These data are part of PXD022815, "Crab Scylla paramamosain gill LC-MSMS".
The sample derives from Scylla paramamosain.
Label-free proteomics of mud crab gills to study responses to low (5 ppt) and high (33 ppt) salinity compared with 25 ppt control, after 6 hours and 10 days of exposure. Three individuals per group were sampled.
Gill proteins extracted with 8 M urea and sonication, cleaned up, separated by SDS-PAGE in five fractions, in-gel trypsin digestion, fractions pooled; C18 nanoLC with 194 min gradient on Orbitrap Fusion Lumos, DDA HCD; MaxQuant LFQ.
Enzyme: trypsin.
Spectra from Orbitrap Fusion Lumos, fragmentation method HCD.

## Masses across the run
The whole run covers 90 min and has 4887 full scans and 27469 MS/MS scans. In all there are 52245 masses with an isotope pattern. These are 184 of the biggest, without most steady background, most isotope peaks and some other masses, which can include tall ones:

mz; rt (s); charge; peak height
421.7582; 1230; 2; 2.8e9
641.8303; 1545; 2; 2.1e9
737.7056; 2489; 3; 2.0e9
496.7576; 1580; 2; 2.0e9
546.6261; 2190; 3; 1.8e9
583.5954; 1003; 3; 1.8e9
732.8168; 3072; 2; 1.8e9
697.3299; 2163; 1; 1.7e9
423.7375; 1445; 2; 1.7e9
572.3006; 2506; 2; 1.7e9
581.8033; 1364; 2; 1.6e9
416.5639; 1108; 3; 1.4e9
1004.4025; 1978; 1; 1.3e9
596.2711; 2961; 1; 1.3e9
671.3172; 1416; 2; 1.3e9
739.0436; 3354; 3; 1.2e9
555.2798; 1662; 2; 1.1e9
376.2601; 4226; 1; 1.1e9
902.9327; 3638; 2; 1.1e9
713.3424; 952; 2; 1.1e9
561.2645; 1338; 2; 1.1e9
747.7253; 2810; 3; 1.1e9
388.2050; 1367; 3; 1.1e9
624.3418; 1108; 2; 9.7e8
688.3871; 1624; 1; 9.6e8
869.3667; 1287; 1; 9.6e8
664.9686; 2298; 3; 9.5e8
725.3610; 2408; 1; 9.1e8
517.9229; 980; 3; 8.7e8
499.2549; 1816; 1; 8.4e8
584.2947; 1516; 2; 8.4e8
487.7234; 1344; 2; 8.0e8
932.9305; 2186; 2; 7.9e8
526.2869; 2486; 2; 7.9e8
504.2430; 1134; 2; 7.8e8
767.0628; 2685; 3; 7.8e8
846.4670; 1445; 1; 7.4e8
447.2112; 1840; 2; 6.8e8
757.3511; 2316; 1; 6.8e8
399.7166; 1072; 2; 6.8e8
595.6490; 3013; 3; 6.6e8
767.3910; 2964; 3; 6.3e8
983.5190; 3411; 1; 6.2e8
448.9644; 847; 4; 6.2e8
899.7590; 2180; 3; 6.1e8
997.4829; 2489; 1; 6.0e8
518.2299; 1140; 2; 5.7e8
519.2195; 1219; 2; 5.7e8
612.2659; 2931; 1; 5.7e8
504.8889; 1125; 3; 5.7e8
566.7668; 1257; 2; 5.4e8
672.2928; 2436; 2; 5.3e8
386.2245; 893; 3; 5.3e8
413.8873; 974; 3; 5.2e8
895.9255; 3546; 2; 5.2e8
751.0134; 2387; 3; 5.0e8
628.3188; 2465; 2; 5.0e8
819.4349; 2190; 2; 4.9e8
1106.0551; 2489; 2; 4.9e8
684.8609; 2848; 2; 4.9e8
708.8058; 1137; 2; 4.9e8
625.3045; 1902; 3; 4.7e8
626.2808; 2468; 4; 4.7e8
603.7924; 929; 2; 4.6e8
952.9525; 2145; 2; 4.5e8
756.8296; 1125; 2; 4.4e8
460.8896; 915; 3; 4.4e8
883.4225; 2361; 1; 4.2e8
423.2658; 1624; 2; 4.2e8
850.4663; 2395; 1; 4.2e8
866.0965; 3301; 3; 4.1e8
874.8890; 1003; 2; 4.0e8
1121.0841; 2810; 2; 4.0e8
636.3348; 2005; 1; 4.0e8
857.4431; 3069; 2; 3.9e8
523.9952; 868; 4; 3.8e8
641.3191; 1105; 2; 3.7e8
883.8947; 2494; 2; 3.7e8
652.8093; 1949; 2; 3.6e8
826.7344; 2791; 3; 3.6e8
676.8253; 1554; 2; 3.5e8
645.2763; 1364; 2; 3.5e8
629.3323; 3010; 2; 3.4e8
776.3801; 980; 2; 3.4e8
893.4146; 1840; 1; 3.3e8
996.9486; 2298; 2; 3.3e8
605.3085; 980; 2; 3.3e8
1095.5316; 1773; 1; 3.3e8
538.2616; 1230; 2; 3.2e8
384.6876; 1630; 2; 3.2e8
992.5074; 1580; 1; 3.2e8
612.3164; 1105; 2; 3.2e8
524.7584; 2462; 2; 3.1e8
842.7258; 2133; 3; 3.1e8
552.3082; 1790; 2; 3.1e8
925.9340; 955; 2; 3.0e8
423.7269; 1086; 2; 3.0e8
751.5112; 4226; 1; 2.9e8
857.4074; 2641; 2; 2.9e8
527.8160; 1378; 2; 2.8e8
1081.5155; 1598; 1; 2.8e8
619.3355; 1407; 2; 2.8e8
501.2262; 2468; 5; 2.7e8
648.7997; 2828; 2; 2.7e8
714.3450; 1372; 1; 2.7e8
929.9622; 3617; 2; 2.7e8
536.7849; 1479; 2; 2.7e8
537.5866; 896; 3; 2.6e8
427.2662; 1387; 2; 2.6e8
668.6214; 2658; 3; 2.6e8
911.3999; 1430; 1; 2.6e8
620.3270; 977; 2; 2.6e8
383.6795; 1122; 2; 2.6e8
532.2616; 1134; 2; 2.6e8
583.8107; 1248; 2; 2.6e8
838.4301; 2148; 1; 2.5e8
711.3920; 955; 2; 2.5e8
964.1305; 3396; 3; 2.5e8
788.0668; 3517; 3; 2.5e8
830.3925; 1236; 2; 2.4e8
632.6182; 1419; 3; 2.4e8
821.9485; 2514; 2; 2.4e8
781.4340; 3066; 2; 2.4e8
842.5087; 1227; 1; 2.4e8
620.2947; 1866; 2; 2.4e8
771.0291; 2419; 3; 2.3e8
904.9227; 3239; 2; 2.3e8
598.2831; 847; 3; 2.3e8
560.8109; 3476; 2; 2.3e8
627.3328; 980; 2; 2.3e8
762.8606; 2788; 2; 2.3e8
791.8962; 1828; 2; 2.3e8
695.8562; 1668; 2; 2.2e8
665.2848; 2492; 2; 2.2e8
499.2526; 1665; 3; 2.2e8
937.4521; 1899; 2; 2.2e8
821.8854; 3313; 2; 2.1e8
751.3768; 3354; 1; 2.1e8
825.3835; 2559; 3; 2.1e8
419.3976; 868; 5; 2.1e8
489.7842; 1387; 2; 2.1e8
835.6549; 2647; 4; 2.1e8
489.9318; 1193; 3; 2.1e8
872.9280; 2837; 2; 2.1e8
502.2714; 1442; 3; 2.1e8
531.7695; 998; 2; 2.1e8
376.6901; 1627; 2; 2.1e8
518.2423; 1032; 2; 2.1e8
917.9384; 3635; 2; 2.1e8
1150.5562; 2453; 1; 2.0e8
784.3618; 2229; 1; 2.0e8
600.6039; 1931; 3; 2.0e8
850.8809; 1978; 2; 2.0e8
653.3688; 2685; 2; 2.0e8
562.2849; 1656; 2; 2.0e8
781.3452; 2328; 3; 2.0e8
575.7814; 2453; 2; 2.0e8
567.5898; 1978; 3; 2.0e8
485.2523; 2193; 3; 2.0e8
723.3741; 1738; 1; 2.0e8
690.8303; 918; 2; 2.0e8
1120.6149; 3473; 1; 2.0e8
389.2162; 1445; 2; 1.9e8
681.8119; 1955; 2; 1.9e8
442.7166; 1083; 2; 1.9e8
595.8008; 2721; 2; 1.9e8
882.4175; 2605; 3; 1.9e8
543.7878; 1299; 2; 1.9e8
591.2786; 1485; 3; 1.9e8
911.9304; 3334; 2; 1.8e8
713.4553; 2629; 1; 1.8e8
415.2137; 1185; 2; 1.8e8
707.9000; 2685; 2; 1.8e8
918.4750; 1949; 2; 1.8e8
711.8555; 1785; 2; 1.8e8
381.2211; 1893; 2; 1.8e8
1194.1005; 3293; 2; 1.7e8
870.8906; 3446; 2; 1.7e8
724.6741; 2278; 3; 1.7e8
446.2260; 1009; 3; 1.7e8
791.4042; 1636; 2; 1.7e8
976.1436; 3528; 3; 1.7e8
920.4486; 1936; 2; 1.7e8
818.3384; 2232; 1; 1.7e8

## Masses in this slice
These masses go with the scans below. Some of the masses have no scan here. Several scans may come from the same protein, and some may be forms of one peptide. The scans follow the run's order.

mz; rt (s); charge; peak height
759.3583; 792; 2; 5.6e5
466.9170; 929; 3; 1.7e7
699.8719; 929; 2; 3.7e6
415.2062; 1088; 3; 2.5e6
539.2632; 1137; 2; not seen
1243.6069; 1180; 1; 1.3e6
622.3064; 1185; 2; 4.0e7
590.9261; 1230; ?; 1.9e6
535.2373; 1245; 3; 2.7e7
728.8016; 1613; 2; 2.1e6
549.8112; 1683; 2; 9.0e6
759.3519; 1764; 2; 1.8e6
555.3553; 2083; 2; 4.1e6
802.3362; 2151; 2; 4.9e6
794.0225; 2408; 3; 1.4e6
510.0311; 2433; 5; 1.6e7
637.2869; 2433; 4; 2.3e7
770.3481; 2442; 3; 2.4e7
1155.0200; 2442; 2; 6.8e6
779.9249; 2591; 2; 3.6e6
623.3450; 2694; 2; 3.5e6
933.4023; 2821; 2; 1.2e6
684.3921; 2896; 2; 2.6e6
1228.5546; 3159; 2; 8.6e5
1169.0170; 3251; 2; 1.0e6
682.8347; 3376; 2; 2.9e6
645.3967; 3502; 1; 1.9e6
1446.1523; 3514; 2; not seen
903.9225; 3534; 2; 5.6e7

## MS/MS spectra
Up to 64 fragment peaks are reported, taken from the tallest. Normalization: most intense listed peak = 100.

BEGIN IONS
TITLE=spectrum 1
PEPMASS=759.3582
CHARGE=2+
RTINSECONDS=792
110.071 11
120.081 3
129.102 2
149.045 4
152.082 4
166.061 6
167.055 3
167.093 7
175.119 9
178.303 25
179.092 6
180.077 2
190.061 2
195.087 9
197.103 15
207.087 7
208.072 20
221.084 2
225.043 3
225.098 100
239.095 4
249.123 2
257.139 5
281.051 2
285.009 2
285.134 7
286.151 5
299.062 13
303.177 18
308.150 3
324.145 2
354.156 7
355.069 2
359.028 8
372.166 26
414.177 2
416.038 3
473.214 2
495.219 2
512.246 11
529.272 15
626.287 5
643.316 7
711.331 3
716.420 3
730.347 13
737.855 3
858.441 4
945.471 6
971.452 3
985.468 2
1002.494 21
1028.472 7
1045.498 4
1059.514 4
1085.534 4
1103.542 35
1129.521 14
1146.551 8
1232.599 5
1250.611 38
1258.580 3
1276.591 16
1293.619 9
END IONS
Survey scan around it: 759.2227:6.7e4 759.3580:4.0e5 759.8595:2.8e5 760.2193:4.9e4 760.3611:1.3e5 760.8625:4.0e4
Top hit: no peptide assigned

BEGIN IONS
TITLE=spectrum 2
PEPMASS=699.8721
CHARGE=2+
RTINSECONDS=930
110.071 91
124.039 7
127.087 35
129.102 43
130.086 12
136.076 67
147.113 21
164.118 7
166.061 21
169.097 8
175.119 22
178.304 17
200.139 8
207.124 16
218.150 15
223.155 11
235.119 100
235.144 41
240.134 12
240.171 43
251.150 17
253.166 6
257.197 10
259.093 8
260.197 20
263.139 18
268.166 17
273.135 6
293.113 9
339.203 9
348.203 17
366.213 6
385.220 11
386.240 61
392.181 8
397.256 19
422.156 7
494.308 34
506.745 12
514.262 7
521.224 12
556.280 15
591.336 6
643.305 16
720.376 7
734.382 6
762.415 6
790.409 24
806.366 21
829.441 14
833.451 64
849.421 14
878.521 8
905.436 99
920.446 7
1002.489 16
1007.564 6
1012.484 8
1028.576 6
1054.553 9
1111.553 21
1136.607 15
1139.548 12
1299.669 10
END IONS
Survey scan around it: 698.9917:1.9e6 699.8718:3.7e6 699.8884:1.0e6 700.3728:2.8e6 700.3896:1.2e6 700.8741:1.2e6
Top hit: VYEEIRDPHLK - 99%
Protein: Tyrosinase copper-binding domain-containing protein (O3P69_015327, A0AAW0T6A2)
Assignments:
  147.113 y1
  260.197 y2
  397.256 y3
  494.308 y4
  878.521 y7
  1007.564 y8
  1136.607 y9
  1299.669 y10
  263.139 b2
  392.181 b3
  521.224 b4
  790.409 b6
  905.436 b7
  1002.489 b8
  1139.548 b9
  129.102 y1-H2O
  130.086 y1-NH3
  235.144 a2
  762.415 a6
  1111.553 a9
  207.124 internal-PH-CO
  223.155 internal-HL-CO
  235.119 internal-PH
  251.150 internal-HL
  259.093 internal-EE
  293.113 internal-YE
  348.203 internal-PHL
  385.220 internal-IRD
  422.156 internal-YEE
  514.262 internal-EIRD
  110.071 imm(H)
  136.076 imm(Y)

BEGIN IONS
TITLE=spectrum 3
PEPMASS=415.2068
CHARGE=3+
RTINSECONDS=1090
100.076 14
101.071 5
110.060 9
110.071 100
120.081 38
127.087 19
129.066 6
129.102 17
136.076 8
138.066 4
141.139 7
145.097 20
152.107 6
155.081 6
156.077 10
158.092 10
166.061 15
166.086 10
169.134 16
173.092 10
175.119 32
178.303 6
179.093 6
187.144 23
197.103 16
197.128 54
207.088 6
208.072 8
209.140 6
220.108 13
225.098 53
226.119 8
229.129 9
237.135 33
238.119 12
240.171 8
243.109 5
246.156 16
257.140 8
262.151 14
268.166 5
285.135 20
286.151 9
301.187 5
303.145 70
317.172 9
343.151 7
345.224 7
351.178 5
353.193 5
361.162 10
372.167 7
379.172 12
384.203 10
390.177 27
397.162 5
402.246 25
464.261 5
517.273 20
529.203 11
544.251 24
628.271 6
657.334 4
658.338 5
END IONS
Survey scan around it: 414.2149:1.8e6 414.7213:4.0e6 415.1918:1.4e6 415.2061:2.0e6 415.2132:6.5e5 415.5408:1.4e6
Top hit: VHFEDVDGVAR - 99%
Protein: Tyrosinase copper-binding domain-containing protein (O3P69_015327, A0AAW0T6A2)
Assignments:
  175.119 y1
  246.156 y2
  345.224 y3
  402.246 y4
  517.273 y5
  237.135 b2
  384.203 b3
  628.271 b5
  158.092 y1-NH3
  229.129 y2-NH3
  209.140 a2
  529.203 internal-HFED
  110.071 imm(H)
  120.081 imm(F)

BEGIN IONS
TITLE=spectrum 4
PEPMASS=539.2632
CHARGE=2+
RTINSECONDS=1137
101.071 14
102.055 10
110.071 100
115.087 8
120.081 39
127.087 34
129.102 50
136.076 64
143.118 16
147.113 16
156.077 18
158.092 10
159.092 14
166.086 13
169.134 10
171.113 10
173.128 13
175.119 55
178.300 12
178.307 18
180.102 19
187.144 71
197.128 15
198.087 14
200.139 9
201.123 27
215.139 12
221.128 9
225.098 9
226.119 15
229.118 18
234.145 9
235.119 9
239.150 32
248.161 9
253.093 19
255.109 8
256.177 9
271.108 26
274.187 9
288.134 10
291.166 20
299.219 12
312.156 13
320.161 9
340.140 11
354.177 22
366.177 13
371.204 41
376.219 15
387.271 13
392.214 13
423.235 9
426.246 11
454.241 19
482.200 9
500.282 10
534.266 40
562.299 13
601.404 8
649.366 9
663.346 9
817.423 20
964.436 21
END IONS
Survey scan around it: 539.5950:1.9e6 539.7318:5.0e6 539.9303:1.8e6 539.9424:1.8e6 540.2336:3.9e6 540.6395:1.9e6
Top hit: IGDETWGATK - 90%
Protein: Calreticulin (CRT, V9I2Z1)
Assignments:
  147.113 y1
  248.161 y2
  376.219 y4
  562.299 y5
  663.346 y6
  964.436 y9
  171.113 b2
  129.102 y1-H2O
  143.118 a2
  102.055 imm(E)
  159.092 imm(W)

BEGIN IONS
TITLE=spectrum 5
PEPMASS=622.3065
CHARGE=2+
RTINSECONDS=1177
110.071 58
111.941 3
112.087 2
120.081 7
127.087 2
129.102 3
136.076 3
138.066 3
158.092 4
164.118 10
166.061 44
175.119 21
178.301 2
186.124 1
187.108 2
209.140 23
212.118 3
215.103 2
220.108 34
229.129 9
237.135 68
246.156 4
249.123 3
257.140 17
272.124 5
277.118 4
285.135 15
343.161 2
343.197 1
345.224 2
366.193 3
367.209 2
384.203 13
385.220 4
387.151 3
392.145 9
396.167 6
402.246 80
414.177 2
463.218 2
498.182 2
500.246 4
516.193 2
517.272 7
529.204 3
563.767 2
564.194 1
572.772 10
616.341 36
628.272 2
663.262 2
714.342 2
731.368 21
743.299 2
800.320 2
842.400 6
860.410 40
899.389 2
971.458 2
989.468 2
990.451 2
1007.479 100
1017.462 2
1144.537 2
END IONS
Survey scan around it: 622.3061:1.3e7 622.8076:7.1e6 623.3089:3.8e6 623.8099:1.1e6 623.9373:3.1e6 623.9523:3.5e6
Same neutral mass as scan 3, in a different charge state. Shared peaks include that scan's b2, b3, b5, y1, y2, y3, y4 and y5.
Top hit: VHFEDVDGVAR - 99%
Protein: Tyrosinase copper-binding domain-containing protein (O3P69_015327, A0AAW0T6A2)
Assignments:
  175.119 y1
  246.156 y2
  345.224 y3
  402.246 y4
  517.272 y5
  616.341 y6
  731.368 y7
  860.410 y8
  1007.479 y9
  1144.537 y10
  572.772 y10++
  237.135 b2
  384.203 b3
  628.272 b5
  899.389 b8
  158.092 y1-NH3
  229.129 y2-NH3
  385.220 y4-NH3
  500.246 y5-NH3
  714.342 y7-NH3
  842.400 y8-H2O
  989.468 y9-H2O
  990.451 y9-NH3
  563.767 y10-H2O++
  209.140 a2
  187.108 internal-DV-CO
  215.103 internal-DV
  249.123 internal-FE-CO
  257.140 internal-HF-CO
  272.124 internal-VDG
  277.118 internal-FE
  285.135 internal-HF
  343.161 internal-DGVA
  387.151 internal-DVDG
  392.145 internal-FED
  396.167 internal-HFE-H2O
  414.177 internal-HFE
  529.204 internal-HFED
  110.071 imm(H)
  112.087 imm(R-NH3)
  120.081 imm(F)

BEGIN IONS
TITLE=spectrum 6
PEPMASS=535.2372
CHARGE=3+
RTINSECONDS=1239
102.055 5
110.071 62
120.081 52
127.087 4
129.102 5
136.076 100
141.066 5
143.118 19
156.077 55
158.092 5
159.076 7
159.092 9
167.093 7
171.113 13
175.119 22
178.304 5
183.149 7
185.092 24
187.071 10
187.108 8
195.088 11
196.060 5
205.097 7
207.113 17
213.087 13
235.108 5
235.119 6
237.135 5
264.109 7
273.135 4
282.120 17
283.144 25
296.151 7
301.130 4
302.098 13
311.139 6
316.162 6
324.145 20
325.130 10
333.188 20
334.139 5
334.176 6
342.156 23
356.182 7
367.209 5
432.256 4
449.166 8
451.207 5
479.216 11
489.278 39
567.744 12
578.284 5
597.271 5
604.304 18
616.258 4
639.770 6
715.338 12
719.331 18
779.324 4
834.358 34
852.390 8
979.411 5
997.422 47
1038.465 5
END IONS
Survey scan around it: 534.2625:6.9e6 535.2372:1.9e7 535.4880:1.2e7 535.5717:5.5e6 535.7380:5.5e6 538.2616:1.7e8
Top hit: DPLSGHYDDDGVSAR - 99%
Protein: Tyrosinase copper-binding domain-containing protein (O3P69_015327, A0AAW0T6A2)
Assignments:
  175.119 y1
  333.188 y3
  432.256 y4
  489.278 y5
  604.304 y6
  719.331 y7
  834.358 y8
  997.422 y9
  567.744 y10++
  639.770 y12++
  213.087 b2
  158.092 y1-NH3
  316.162 y3-NH3
  979.411 y9-H2O
  185.092 a2
  141.066 internal-SA-H2O
  159.076 internal-SA
  167.093 internal-GH-CO
  187.108 internal-VS
  195.088 internal-GH
  264.109 internal-SGH-H2O
  273.135 internal-HY-CO
  282.120 internal-SGH
  301.130 internal-HY
  110.071 imm(H)
  136.076 imm(Y)

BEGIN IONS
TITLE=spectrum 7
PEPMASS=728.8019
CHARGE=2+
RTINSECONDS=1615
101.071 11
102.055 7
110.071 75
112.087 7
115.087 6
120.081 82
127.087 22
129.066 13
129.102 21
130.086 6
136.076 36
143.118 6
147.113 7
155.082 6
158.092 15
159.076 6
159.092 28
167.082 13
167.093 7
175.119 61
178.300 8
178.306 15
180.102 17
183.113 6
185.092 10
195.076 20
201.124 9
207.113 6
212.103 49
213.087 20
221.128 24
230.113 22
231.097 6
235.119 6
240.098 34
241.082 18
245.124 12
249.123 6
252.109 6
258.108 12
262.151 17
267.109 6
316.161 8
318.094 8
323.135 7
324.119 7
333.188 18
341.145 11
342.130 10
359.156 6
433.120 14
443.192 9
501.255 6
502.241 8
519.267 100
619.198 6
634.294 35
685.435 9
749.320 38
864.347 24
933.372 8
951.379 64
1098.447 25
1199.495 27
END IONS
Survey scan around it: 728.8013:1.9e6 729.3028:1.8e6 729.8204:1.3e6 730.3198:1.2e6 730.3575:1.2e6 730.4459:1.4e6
Top hit: QETFSDDDWASR - 99%
Protein: Calreticulin (CRT, V9I2Z1)
Assignments:
  175.119 y1
  262.151 y2
  333.188 y3
  519.267 y4
  634.294 y5
  749.320 y6
  864.347 y7
  951.379 y8
  1098.447 y9
  1199.495 y10
  258.108 b2
  359.156 b3
  158.092 y1-NH3
  245.124 y2-NH3
  316.161 y3-NH3
  501.255 y4-H2O
  502.241 y4-NH3
  933.372 y8-H2O
  240.098 b2-H2O
  241.082 b2-NH3
  341.145 b3-H2O
  342.130 b3-NH3
  101.071 a1
  230.113 a2
  159.076 internal-AS
  213.087 internal-ET-H2O
  221.128 internal-TF-CO
  231.097 internal-ET
  249.123 internal-TF
  318.094 internal-SDD
  433.120 internal-SDDD
  102.055 imm(E)
  112.087 imm(R-NH3)
  120.081 imm(F)
  159.092 imm(W)

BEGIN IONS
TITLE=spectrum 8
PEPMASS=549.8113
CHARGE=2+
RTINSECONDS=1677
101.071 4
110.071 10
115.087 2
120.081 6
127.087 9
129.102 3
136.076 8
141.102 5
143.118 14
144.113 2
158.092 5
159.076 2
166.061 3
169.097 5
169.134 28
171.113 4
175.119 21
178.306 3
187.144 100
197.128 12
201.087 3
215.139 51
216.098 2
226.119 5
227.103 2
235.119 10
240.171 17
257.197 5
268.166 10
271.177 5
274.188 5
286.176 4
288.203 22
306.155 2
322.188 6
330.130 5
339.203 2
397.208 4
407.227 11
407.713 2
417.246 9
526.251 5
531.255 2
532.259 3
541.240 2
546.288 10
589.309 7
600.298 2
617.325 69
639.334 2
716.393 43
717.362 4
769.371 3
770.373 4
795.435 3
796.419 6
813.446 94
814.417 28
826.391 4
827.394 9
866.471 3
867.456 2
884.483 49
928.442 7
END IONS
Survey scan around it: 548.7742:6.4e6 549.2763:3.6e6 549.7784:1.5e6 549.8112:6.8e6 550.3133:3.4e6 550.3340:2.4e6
Top hit: TLAPVAEELR - 99%
Protein: Phosphoglycerate kinase (O3P69_008036, A0AAW0T060)
Assignments:
  175.119 y1
  288.203 y2
  417.246 y3
  546.288 y4
  617.325 y5
  716.393 y6
  813.446 y7
  407.227 y7++
  884.483 y8
  215.139 b2
  286.176 b3
  158.092 y1-NH3
  271.177 y2-NH3
  600.298 y5-NH3
  795.435 y7-H2O
  796.419 y7-NH3
  866.471 y8-H2O
  867.456 y8-NH3
  197.128 b2-H2O
  268.166 b3-H2O
  187.144 a2
  141.102 internal-AP-CO
  143.118 internal-VA-CO
  169.097 internal-AP
  171.113 internal-VA
  201.087 internal-AE
  330.130 internal-AEE
  339.203 internal-APVA
  397.208 internal-PVAE
  526.251 internal-PVAEE
  639.334 internal-PVAEEL

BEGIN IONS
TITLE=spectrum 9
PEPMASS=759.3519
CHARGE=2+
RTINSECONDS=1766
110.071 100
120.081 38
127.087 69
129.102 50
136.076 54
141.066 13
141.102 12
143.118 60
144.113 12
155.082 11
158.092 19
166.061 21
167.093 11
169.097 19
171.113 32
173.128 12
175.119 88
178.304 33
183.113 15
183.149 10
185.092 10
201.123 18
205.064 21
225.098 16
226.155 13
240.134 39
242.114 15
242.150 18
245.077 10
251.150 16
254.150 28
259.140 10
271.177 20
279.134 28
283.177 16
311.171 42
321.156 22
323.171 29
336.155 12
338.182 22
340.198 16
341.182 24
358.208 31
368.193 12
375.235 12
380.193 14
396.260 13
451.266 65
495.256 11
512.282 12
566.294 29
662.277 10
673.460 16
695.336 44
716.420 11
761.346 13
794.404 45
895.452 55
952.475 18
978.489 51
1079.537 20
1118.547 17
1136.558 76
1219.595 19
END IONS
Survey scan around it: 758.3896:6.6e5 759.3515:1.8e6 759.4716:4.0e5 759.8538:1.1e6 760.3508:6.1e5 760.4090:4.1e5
Top hit: GIM[Oxidation]GTM[Oxidation]TVEDIYR - 99%
Protein: Band 7 domain-containing protein (O3P69_003731, A0AAW0UD93)
Assignments:
  175.119 y1
  338.182 y2
  451.266 y3
  566.294 y4
  695.336 y5
  794.404 y6
  895.452 y7
  171.113 b2
  158.092 y1-NH3
  321.156 y2-NH3
  978.489 y8-CH4SO
  1079.537 y9-CH4SO
  1136.558 y10-CH4SO
  254.150 b3-CH4SO
  311.171 b4-CH4SO
  143.118 a2
  136.076 imm(Y)

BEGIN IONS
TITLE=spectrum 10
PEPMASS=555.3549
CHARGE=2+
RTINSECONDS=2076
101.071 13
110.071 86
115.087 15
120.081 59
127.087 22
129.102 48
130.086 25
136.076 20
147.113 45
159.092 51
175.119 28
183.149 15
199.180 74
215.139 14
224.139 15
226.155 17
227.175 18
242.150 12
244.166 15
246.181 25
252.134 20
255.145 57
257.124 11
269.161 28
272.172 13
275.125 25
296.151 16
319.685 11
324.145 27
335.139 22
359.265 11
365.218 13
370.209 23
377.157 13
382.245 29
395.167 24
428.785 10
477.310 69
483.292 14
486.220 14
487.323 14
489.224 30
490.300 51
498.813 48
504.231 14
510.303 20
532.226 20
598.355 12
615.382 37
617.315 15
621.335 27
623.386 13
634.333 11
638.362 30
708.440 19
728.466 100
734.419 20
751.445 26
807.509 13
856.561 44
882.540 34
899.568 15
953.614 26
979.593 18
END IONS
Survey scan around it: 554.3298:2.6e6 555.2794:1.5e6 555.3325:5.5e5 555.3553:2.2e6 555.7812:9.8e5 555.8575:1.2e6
Top hit: unassigned

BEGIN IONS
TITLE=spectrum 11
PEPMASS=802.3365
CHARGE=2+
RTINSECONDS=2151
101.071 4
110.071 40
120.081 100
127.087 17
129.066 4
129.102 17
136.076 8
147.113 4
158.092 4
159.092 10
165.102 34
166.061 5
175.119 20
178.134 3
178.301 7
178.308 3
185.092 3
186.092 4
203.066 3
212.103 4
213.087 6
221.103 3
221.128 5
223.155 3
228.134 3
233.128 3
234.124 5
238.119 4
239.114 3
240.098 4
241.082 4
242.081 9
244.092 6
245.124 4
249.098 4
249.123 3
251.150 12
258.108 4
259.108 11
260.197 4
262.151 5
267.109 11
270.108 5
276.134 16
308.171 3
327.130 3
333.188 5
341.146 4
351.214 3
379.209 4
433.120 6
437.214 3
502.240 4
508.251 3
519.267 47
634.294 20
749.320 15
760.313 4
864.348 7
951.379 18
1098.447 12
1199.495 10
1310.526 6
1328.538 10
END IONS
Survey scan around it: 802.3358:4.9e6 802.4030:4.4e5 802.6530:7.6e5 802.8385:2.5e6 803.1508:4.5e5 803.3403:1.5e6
Compared with scan 7, the neutral mass is about 147.07 Da heavier. The peaks in common include scan 7's y3, y4, y5, y6, y7, y8, y9 and y10.
Top hit: FQETFSDDDWASR - 99%
Protein: Calreticulin (CRT, V9I2Z1)
Assignments:
  175.119 y1
  262.151 y2
  333.188 y3
  519.267 y4
  634.294 y5
  749.320 y6
  864.348 y7
  951.379 y8
  1098.447 y9
  1199.495 y10
  1328.538 y11
  276.134 b2
  158.092 y1-NH3
  245.124 y2-NH3
  502.240 y4-NH3
  1310.526 y11-H2O
  259.108 b2-NH3
  203.066 internal-SD
  221.128 internal-TF-CO
  240.098 internal-QE-H2O
  249.123 internal-TF
  258.108 internal-QE
  433.120 internal-SDDD
  101.071 imm(Q)
  120.081 imm(F)
  159.092 imm(W)

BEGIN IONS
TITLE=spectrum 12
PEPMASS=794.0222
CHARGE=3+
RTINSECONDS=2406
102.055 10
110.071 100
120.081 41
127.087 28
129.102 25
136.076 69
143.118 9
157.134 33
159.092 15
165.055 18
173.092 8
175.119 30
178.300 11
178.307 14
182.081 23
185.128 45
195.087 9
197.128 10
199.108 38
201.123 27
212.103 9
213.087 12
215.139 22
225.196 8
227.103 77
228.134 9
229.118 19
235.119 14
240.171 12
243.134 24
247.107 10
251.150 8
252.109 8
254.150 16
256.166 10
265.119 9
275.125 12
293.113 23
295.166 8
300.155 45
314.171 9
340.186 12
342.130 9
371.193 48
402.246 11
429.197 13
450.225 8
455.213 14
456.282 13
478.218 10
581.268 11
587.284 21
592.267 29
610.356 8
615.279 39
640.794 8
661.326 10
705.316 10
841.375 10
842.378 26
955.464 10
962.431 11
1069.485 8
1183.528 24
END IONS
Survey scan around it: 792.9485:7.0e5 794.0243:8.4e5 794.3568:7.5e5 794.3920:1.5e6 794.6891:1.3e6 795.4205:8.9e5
Top hit: GPWHHPEIDNPEYTADPELY - 90%
Protein: Calreticulin (CRT, V9I2Z1)
Assignments:
  182.081 y1
  295.166 y2
  478.218 b4
  615.279 b5
  841.375 b7
  1069.485 b9
  1183.528 b10
  592.267 b10++
  640.794 b11++
  705.316 b12++
  127.087 a2
  450.225 a4
  587.284 a5
  340.186 internal-PEI
  342.130 internal-DPE
  455.213 internal-PEID
  102.055 imm(E)
  110.071 imm(H)
  136.076 imm(Y)
  159.092 imm(W)

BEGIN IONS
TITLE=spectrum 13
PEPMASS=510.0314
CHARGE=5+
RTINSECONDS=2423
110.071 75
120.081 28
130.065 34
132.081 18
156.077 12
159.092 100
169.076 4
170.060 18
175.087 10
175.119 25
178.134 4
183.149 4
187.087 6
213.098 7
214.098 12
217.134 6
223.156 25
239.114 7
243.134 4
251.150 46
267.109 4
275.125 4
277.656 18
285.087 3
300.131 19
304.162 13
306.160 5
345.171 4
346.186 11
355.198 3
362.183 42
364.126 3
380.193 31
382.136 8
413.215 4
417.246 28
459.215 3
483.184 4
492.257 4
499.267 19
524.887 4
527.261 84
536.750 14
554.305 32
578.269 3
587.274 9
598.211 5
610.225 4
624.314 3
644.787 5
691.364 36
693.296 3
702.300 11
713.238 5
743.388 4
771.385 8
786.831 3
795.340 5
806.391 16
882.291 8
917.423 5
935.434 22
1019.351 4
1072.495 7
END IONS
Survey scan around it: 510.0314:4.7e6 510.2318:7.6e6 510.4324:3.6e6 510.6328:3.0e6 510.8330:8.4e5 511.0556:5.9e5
Top hit: HLEFPFWWDDTHEDHHIER - 99%
Protein: Tyrosinase copper-binding domain-containing protein (O3P69_015327, A0AAW0T6A2)
Assignments:
  175.119 y1
  304.162 y2
  417.246 y3
  554.305 y4
  277.656 y4++
  691.364 y5
  346.186 y5++
  806.391 y6
  935.434 y7
  1072.495 y8
  536.750 y8++
  587.274 y9++
  644.787 y10++
  702.300 y11++
  795.340 y12++
  251.150 b2
  380.193 b3
  527.261 b4
  624.314 b5
  771.385 b6
  917.423 y7-H2O
  459.215 y7-H2O++
  578.269 y9-H2O++
  693.296 y11-H2O++
  786.831 y12-NH3++
  362.183 b3-H2O
  223.156 a2
  499.267 a4
  743.388 a6
  239.114 internal-TH
  243.134 internal-LE
  267.109 internal-HE
  275.125 internal-HH
  364.126 internal-HED-H2O
  382.136 internal-HED
  483.184 internal-DTHE
  110.071 imm(H)
  120.081 imm(F)
  159.092 imm(W)

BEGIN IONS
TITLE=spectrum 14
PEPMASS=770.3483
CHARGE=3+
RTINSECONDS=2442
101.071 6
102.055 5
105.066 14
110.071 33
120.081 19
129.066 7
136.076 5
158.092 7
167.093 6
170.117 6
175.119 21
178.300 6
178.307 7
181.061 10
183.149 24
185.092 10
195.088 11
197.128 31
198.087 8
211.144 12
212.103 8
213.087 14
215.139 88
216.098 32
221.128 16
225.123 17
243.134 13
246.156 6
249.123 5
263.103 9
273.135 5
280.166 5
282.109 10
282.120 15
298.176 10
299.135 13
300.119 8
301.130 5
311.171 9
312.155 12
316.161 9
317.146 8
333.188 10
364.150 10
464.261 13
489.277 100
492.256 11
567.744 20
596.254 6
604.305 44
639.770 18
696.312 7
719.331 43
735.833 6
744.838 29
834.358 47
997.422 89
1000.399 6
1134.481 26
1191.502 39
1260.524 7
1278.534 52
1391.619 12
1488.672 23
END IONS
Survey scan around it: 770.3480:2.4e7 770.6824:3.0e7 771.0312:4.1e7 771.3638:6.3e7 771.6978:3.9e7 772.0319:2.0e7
Relative to scan 6, the neutral mass is about 705.33 Da heavier. Recurring here: scan 6's y3, y5, y6, y7, y8, y9, y10++ and y12++.
Top hit: ELSQTFDPLSGHYDDDGVSAR - 99%
Protein: Tyrosinase copper-binding domain-containing protein (O3P69_015327, A0AAW0T6A2)
Assignments:
  175.119 y1
  246.156 y2
  333.188 y3
  489.277 y5
  604.305 y6
  719.331 y7
  834.358 y8
  997.422 y9
  1134.481 y10
  567.744 y10++
  1191.502 y11
  596.254 y11++
  1278.534 y12
  639.770 y12++
  1391.619 y13
  696.312 y13++
  1488.672 y14
  744.838 y14++
  243.134 b2
  158.092 y1-NH3
  316.161 y3-NH3
  1260.524 y12-H2O
  735.833 y14-H2O++
  225.123 b2-H2O
  312.155 b3-H2O
  102.055 a1
  215.139 a2
  167.093 internal-GH-CO
  183.149 internal-PL-CO
  185.092 internal-DP-CO
  195.088 internal-GH
  198.087 internal-SQ-H2O
  211.144 internal-PL
  213.087 internal-DP
  216.098 internal-SQ
  221.128 internal-TF-CO
  249.123 internal-TF
  263.103 internal-FD
  273.135 internal-HY-CO
  280.166 internal-PLS-H2O
  282.120 internal-SGH
  298.176 internal-PLS
  299.135 internal-SQT-H2O
  301.130 internal-HY
  317.146 internal-SQT
  364.150 internal-TFD
  492.256 internal-PLSGH
  101.071 imm(Q)
  110.071 imm(H)
  120.081 imm(F)
  136.076 imm(Y)

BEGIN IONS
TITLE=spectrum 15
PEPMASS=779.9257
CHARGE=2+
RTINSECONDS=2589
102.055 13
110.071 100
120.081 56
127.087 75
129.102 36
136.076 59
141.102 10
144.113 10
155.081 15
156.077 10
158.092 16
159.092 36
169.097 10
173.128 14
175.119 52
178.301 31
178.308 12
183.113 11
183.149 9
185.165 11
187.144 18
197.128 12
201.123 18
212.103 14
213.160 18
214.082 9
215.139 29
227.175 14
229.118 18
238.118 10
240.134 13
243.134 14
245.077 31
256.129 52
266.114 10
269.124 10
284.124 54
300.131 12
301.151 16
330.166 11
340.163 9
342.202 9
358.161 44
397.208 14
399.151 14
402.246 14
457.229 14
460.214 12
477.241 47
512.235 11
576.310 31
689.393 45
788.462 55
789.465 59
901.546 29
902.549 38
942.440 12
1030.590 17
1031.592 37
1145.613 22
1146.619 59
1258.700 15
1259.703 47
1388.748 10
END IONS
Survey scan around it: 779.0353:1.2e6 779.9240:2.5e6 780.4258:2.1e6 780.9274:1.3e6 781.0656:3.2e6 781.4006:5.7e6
Top hit: K[Carbamyl]EIDEIVLVGGSTR - 50%; alternatively [Carbamyl]-KEIDEIVLVGGSTR - 30%; alternatively another sequence or form - 20%
The peaks do not settle the modification site.
Protein: Uncharacterized protein (O3P69_017992, A0AAW0TKQ4), if the peptide is right
Assignments (best match):
  175.119 y1
  477.241 y5
  576.310 y6
  689.393 y7
  788.462 y8
  901.546 y9
  1030.590 y10
  1145.613 y11
  1258.700 y12
  301.151 b2
  158.092 y1-NH3
  460.214 y5-NH3
  284.124 b2-NH3
  397.208 b3-NH3
  512.235 b4-NH3
  144.113 a1
  342.202 internal-EIV
  358.161 internal-EID
  457.229 internal-DEIV
  102.055 imm(E)

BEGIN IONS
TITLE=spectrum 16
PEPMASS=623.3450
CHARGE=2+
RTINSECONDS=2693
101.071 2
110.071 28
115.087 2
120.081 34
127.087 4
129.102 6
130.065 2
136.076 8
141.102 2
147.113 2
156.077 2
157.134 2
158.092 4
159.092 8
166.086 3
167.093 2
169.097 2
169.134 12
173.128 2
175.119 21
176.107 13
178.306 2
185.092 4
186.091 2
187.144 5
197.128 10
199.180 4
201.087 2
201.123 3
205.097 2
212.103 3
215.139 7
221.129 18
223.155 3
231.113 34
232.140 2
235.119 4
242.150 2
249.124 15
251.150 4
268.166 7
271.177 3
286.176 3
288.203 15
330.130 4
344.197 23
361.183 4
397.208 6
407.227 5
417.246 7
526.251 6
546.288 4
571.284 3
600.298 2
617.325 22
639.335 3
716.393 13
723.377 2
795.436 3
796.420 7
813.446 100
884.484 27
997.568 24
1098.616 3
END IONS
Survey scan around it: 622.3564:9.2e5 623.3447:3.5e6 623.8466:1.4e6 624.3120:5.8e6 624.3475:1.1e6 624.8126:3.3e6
Relative to scan 8, the neutral mass is about 147.07 Da heavier. Recurring here: scan 8's y2, y3, y4, y5, y6, y7, y7++ and y8.
Top hit: FTLAPVAEELR - 99%
Protein: Phosphoglycerate kinase (O3P69_008036, A0AAW0T060)
Assignments:
  175.119 y1
  288.203 y2
  417.246 y3
  546.288 y4
  617.325 y5
  716.393 y6
  813.446 y7
  407.227 y7++
  884.484 y8
  997.568 y9
  1098.616 y10
  249.124 b2
  158.092 y1-NH3
  271.177 y2-NH3
  600.298 y5-NH3
  795.436 y7-H2O
  796.420 y7-NH3
  231.113 b2-H2O
  344.197 b3-H2O
  221.129 a2
  141.102 internal-AP-CO
  169.097 internal-AP
  169.134 internal-PV-CO
  187.144 internal-TL-CO
  197.128 internal-PV
  201.087 internal-AE
  215.139 internal-TL
  268.166 internal-APV
  286.176 internal-TLA
  330.130 internal-AEE
  397.208 internal-PVAE
  526.251 internal-PVAEE
  639.335 internal-PVAEEL
  120.081 imm(F)

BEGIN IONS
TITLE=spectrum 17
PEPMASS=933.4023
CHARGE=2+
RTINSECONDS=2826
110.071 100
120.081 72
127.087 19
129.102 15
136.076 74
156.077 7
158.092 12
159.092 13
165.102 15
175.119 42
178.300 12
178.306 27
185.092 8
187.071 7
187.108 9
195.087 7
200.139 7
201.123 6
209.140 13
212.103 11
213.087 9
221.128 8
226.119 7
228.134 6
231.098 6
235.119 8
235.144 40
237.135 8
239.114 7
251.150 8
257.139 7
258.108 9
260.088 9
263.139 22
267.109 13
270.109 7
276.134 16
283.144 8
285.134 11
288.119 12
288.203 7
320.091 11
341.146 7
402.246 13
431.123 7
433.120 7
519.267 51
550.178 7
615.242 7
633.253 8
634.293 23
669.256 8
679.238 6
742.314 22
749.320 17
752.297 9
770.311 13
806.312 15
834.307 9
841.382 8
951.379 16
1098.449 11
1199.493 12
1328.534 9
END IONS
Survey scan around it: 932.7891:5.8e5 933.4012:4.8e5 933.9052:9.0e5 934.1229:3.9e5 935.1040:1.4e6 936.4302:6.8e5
Against scan 11, this peptide measures about 262.13 Da heavier. The peaks in common include scan 11's y1, y4, y5, y6, y8, y9, y10 and y11.
Top hit: VYFQETFSDDDWASR - 99%
Protein: Calreticulin (CRT, V9I2Z1)
Assignments:
  175.119 y1
  519.267 y4
  634.293 y5
  749.320 y6
  951.379 y8
  1098.449 y9
  1199.493 y10
  1328.534 y11
  263.139 b2
  158.092 y1-NH3
  235.144 a2
  213.087 internal-ET-H2O
  231.098 internal-ET
  258.108 internal-QE
  276.134 internal-FQ
  433.120 internal-SDDD
  120.081 imm(F)
  136.076 imm(Y)
  159.092 imm(W)

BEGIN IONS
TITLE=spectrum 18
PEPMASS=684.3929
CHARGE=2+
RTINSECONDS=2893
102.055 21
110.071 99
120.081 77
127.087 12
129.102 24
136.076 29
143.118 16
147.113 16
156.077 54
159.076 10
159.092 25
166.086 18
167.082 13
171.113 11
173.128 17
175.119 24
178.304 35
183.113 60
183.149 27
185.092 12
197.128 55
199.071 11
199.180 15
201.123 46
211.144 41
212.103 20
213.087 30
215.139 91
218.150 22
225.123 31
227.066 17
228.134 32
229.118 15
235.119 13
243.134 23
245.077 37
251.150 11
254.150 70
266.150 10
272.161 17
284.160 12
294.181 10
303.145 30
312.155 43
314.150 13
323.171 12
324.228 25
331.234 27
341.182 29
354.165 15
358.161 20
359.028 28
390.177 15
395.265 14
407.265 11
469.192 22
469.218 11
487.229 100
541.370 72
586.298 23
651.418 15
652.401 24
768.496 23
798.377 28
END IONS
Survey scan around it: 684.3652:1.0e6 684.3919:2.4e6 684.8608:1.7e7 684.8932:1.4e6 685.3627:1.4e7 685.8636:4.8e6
Top hit: ELEDIVQPIIAK - 99%
Protein: Uncharacterized protein (O3P69_017992, A0AAW0TKQ4)
Assignments:
  147.113 y1
  218.150 y2
  331.234 y3
  541.370 y5
  768.496 y7
  243.134 b2
  129.102 y1-H2O
  201.123 y2-NH3
  652.401 y6-NH3
  225.123 b2-H2O
  354.165 b3-H2O
  469.192 b4-H2O
  102.055 a1
  215.139 a2
  324.228 internal-PII
  358.161 internal-LED
  395.265 internal-PIIA

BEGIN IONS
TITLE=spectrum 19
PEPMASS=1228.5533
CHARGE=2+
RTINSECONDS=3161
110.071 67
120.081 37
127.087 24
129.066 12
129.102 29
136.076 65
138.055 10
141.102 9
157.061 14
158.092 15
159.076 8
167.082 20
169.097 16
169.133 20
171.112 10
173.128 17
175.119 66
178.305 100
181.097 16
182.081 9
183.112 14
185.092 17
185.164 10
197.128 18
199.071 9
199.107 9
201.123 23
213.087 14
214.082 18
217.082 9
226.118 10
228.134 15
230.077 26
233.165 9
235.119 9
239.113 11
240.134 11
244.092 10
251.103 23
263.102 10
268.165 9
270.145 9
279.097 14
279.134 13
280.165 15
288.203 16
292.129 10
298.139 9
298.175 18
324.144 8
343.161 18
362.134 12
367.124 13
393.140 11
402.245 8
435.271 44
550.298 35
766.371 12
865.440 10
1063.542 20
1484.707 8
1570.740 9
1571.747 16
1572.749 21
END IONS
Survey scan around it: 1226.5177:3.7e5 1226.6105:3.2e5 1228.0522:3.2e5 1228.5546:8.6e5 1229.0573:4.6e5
Top hit: INDYDTVSSSM[Oxidation]YPTVTDDFLR with an M+1 precursor - 90%
Protein: Lipoyl-binding domain-containing protein (O3P69_002335, A0AAW0V5V9)
Assignments:
  175.119 y1
  288.203 y2
  435.271 y3
  550.298 y4
  766.371 y6
  865.440 y7
  1063.542 y9
  228.134 b2
  343.161 b3
  158.092 y1-NH3
  1570.740 y14-CH4SO
  280.165 internal-PTV-H2O
  298.175 internal-PTV
  393.140 internal-NDY
  120.081 imm(F)
  136.076 imm(Y)
  1571.747 y14-CH4SO isotope
  1572.749 y14-CH4SO 2nd isotope

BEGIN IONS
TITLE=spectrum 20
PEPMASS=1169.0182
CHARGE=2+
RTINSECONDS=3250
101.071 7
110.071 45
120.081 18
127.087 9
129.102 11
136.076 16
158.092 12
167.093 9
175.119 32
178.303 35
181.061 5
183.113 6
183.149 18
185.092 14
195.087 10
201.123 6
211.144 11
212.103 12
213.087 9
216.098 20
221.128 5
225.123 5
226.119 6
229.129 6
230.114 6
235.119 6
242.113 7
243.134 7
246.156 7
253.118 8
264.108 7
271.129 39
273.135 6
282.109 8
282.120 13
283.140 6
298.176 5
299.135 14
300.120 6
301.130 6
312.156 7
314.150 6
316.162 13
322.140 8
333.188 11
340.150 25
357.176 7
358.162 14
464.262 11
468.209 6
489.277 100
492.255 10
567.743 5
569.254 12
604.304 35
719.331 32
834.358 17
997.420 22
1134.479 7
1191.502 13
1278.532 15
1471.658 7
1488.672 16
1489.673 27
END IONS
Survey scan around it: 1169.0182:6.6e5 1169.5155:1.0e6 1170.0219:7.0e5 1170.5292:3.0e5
Relative to scan 14, the neutral mass is about 28.00 Da heavier. Shared peaks include that scan's y7, y8, y9, y10, y10++, y11, y12 and y14. Moved by the same mass: that scan's b2 to 271.129.
Top hit: [Formyl]-ELSQTFDPLSGHYDDDGVSAR - 85%; alternatively another sequence or form - 15%
Protein: Tyrosinase copper-binding domain-containing protein (O3P69_015327, A0AAW0T6A2)
Assignments:
  175.119 y1
  246.156 y2
  333.188 y3
  489.277 y5
  604.304 y6
  719.331 y7
  834.358 y8
  997.420 y9
  1134.479 y10
  567.743 y10++
  1191.502 y11
  1278.532 y12
  1488.672 y14
  271.129 b2
  358.162 b3
  158.092 y1-NH3
  229.129 y2-NH3
  316.162 y3-NH3
  253.118 b2-H2O
  340.150 b3-H2O
  468.209 b4-H2O
  569.254 b5-H2O
  243.134 a2
  167.093 internal-GH-CO
  183.113 internal-LS-H2O
  183.149 internal-PL-CO
  185.092 internal-DP-CO
  195.087 internal-GH
  201.123 internal-LS
  211.144 internal-PL
  212.103 internal-QT-H2O
  213.087 internal-DP
  216.098 internal-SQ
  230.114 internal-QT
  264.108 internal-SGH-H2O
  273.135 internal-HY-CO
  282.120 internal-SGH
  298.176 internal-PLS
  301.130 internal-HY
  492.255 internal-PLSGH
  101.071 imm(Q)
  110.071 imm(H)
  120.081 imm(F)
  136.076 imm(Y)
  1489.673 y14 isotope

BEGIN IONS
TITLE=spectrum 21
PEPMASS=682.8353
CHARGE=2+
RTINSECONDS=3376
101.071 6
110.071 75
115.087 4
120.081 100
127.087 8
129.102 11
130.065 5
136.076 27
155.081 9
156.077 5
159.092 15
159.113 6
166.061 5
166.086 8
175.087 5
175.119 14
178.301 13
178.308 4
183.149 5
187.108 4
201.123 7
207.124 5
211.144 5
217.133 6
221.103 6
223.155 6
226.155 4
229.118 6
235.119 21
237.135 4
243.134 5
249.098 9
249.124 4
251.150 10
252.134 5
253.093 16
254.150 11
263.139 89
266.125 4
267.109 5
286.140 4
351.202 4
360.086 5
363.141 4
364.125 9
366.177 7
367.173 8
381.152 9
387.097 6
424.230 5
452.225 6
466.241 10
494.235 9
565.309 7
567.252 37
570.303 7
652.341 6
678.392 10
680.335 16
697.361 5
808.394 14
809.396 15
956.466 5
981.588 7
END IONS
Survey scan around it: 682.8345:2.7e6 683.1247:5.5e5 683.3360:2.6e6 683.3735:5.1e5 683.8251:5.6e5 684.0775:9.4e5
Top hit: SVQHDIQFFPF - 99%
Protein: Uncharacterized protein (O3P69_017992, A0AAW0TKQ4)
Assignments:
  166.086 y1
  263.139 y2
  187.108 b2
  452.225 b4
  567.252 b5
  680.335 b6
  808.394 b7
  159.113 a2
  424.230 a4
  652.341 a6
  201.123 internal-DI-CO
  229.118 internal-DI
  253.093 internal-HD
  266.125 internal-QH
  366.177 internal-HDI
  381.152 internal-QHD
  494.235 internal-QHDI
  101.071 imm(Q)
  110.071 imm(H)
  120.081 imm(F)

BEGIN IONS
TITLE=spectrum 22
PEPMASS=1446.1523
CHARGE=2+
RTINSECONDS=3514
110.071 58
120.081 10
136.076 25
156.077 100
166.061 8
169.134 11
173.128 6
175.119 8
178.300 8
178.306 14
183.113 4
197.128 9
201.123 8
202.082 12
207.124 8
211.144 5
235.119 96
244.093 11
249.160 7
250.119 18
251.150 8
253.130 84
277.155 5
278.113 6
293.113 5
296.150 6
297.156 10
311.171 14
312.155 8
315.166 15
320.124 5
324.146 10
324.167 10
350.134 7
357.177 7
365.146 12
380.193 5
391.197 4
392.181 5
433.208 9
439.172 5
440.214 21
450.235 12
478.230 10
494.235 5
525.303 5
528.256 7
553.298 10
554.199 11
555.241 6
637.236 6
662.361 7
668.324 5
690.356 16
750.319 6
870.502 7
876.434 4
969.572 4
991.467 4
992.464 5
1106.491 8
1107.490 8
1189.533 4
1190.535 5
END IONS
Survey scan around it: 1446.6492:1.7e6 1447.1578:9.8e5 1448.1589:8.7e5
Top hit: LSNYLDPVNELHWDDM[Oxidation]IYEGFAPH - 65%; alternatively another sequence or form - 35%
Protein: Tyrosinase copper-binding domain-containing protein (O3P69_015327, A0AAW0T6A2), if the peptide is right
Assignments:
  156.077 y1
  253.130 y2
  324.167 y3
  528.256 y5
  201.123 b2
  315.166 b3
  478.230 b4
  235.119 y2-H2O
  183.113 b2-H2O
  297.156 b3-H2O
  173.128 a2
  450.235 a4
  169.134 internal-PV-CO
  197.128 internal-PV
  202.082 internal-SN
  244.093 internal-NE
  249.160 internal-YL-CO
  250.119 internal-NY-CO
  251.150 internal-LH
  277.155 internal-YL
  278.113 internal-NY
  293.113 internal-YE
  296.150 internal-HW-CO
  311.171 internal-PVN
  312.155 internal-DPV
  324.146 internal-HW
  350.134 internal-YEG
  357.177 internal-NEL
  365.146 internal-SNY
  380.193 internal-ELH
  391.197 internal-NYL
  392.181 internal-YLD
  439.172 internal-HWD
  440.214 internal-PVNE
  494.235 internal-NELH
  553.298 internal-PVNEL
  554.199 internal-HWDD
  690.356 internal-PVNELH
  110.071 imm(H)
  120.081 imm(F)
  136.076 imm(Y)

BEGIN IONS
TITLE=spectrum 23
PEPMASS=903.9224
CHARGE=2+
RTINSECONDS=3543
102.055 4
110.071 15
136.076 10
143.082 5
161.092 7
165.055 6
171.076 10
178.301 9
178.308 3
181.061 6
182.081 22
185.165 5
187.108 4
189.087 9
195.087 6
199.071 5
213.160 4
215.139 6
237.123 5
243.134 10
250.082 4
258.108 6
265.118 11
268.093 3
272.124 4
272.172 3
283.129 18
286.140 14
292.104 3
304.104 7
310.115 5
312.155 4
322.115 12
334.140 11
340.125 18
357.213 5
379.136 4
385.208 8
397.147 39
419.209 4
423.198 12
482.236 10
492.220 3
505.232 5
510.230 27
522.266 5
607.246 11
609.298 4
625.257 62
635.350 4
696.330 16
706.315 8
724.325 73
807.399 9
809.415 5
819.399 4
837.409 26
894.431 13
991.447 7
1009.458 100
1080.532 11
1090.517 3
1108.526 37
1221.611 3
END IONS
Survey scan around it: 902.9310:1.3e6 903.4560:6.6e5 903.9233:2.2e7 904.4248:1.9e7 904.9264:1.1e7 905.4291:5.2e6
Top hit: DSHGIDVLGDVIESSTY - 99%
Protein: Tyrosinase copper-binding domain-containing protein (O3P69_015327, A0AAW0T6A2)
Assignments:
  182.081 y1
  283.129 y2
  340.125 b3
  397.147 b4
  510.230 b5
  625.257 b6
  724.325 b7
  837.409 b8
  419.209 b8++
  894.431 b9
  1009.458 b10
  505.232 b10++
  1108.526 b11
  1221.611 b12
  265.118 y2-H2O
  322.115 b3-H2O
  379.136 b4-H2O
  492.220 b5-H2O
  607.246 b6-H2O
  706.315 b7-H2O
  819.399 b8-H2O
  991.447 b10-H2O
  1090.517 b11-H2O
  482.236 a5
  696.330 a7
  809.415 a8
  1080.532 a11
  161.092 internal-ST-CO
  171.076 internal-ST-H2O
  185.165 internal-VL-CO
  189.087 internal-ST
  195.087 internal-HG
  213.160 internal-VL
  215.139 internal-IE-CO
  243.134 internal-IE
  272.124 internal-GDV
  286.140 internal-GID
  385.208 internal-GIDV
  423.198 internal-HGID
  102.055 imm(E)
  110.071 imm(H)
  136.076 imm(Y)

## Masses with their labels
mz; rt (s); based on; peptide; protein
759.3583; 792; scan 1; no label; -
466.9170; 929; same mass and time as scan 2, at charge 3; VYEEIRDPHLK; Tyrosinase copper-binding domain-containing protein (A0AAW0T6A2)
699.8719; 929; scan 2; VYEEIRDPHLK; Tyrosinase copper-binding domain-containing protein (A0AAW0T6A2)
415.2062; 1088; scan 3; VHFEDVDGVAR; Tyrosinase copper-binding domain-containing protein (A0AAW0T6A2)
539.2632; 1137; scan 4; IGDETWGATK; CRT
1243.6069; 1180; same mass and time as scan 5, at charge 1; VHFEDVDGVAR; Tyrosinase copper-binding domain-containing protein (A0AAW0T6A2)
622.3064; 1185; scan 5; VHFEDVDGVAR; Tyrosinase copper-binding domain-containing protein (A0AAW0T6A2)
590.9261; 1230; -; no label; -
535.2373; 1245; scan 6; DPLSGHYDDDGVSAR; Tyrosinase copper-binding domain-containing protein (A0AAW0T6A2)
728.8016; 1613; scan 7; QETFSDDDWASR; CRT
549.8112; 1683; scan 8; TLAPVAEELR; Phosphoglycerate kinase (A0AAW0T060)
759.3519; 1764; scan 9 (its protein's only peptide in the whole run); GIM[Oxidation]GTM[Oxidation]TVEDIYR; Band 7 domain-containing protein (A0AAW0UD93) (rests on one peptide)
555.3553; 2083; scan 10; no label; -
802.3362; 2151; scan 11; FQETFSDDDWASR; CRT
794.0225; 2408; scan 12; GPWHHPEIDNPEYTADPELY; CRT
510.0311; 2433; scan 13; HLEFPFWWDDTHEDHHIER; Tyrosinase copper-binding domain-containing protein (A0AAW0T6A2)
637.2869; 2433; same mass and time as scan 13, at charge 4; HLEFPFWWDDTHEDHHIER; Tyrosinase copper-binding domain-containing protein (A0AAW0T6A2)
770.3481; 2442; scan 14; ELSQTFDPLSGHYDDDGVSAR; Tyrosinase copper-binding domain-containing protein (A0AAW0T6A2)
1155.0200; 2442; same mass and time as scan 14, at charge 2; ELSQTFDPLSGHYDDDGVSAR; Tyrosinase copper-binding domain-containing protein (A0AAW0T6A2)
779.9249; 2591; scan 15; K[Carbamyl]EIDEIVLVGGSTR (uncertain); Uncharacterized protein (A0AAW0TKQ4), if the peptide is right
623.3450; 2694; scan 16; FTLAPVAEELR; Phosphoglycerate kinase (A0AAW0T060)
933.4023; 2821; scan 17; VYFQETFSDDDWASR; CRT
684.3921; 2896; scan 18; ELEDIVQPIIAK; Uncharacterized protein (A0AAW0TKQ4)
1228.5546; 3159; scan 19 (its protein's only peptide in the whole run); INDYDTVSSSM[Oxidation]YPTVTDDFLR with an M+1 precursor; Lipoyl-binding domain-containing protein (A0AAW0V5V9) (rests on one peptide)
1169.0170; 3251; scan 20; [Formyl]-ELSQTFDPLSGHYDDDGVSAR; Tyrosinase copper-binding domain-containing protein (A0AAW0T6A2)
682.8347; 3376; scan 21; SVQHDIQFFPF; Uncharacterized protein (A0AAW0TKQ4)
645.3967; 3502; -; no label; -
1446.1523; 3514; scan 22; LSNYLDPVNELHWDDM[Oxidation]IYEGFAPH (uncertain); Tyrosinase copper-binding domain-containing protein (A0AAW0T6A2), if the peptide is right
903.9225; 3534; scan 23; DSHGIDVLGDVIESSTY; Tyrosinase copper-binding domain-containing protein (A0AAW0T6A2)

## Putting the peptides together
- Scans 2, 3, 5, 6, 13, 14, 20 and 23: 6 peptides of Tyrosinase copper-binding domain-containing protein (O3P69_015327, A0AAW0T6A2). These scans cover residues 45-76, 220-238, 298-308 and 340-356 of its 674 residues. Scan 22 may belong here too.
- Scans 4, 7, 11, 12 and 17: 5 peptides of Calreticulin (CRT, V9I2Z1). These scans cover residues 19-33, 285-304 and 340-349 of its 406 residues.
- Scans 8 and 16: 2 peptides of Phosphoglycerate kinase (O3P69_008036, A0AAW0T060). These scans cover residues 74-84 of its 415 residues.
- Scans 18 and 21: 2 peptides of Uncharacterized protein (O3P69_017992, A0AAW0TKQ4). These scans cover residues 149-159 and 663-674 of its 695 residues. Scan 15 may belong here too.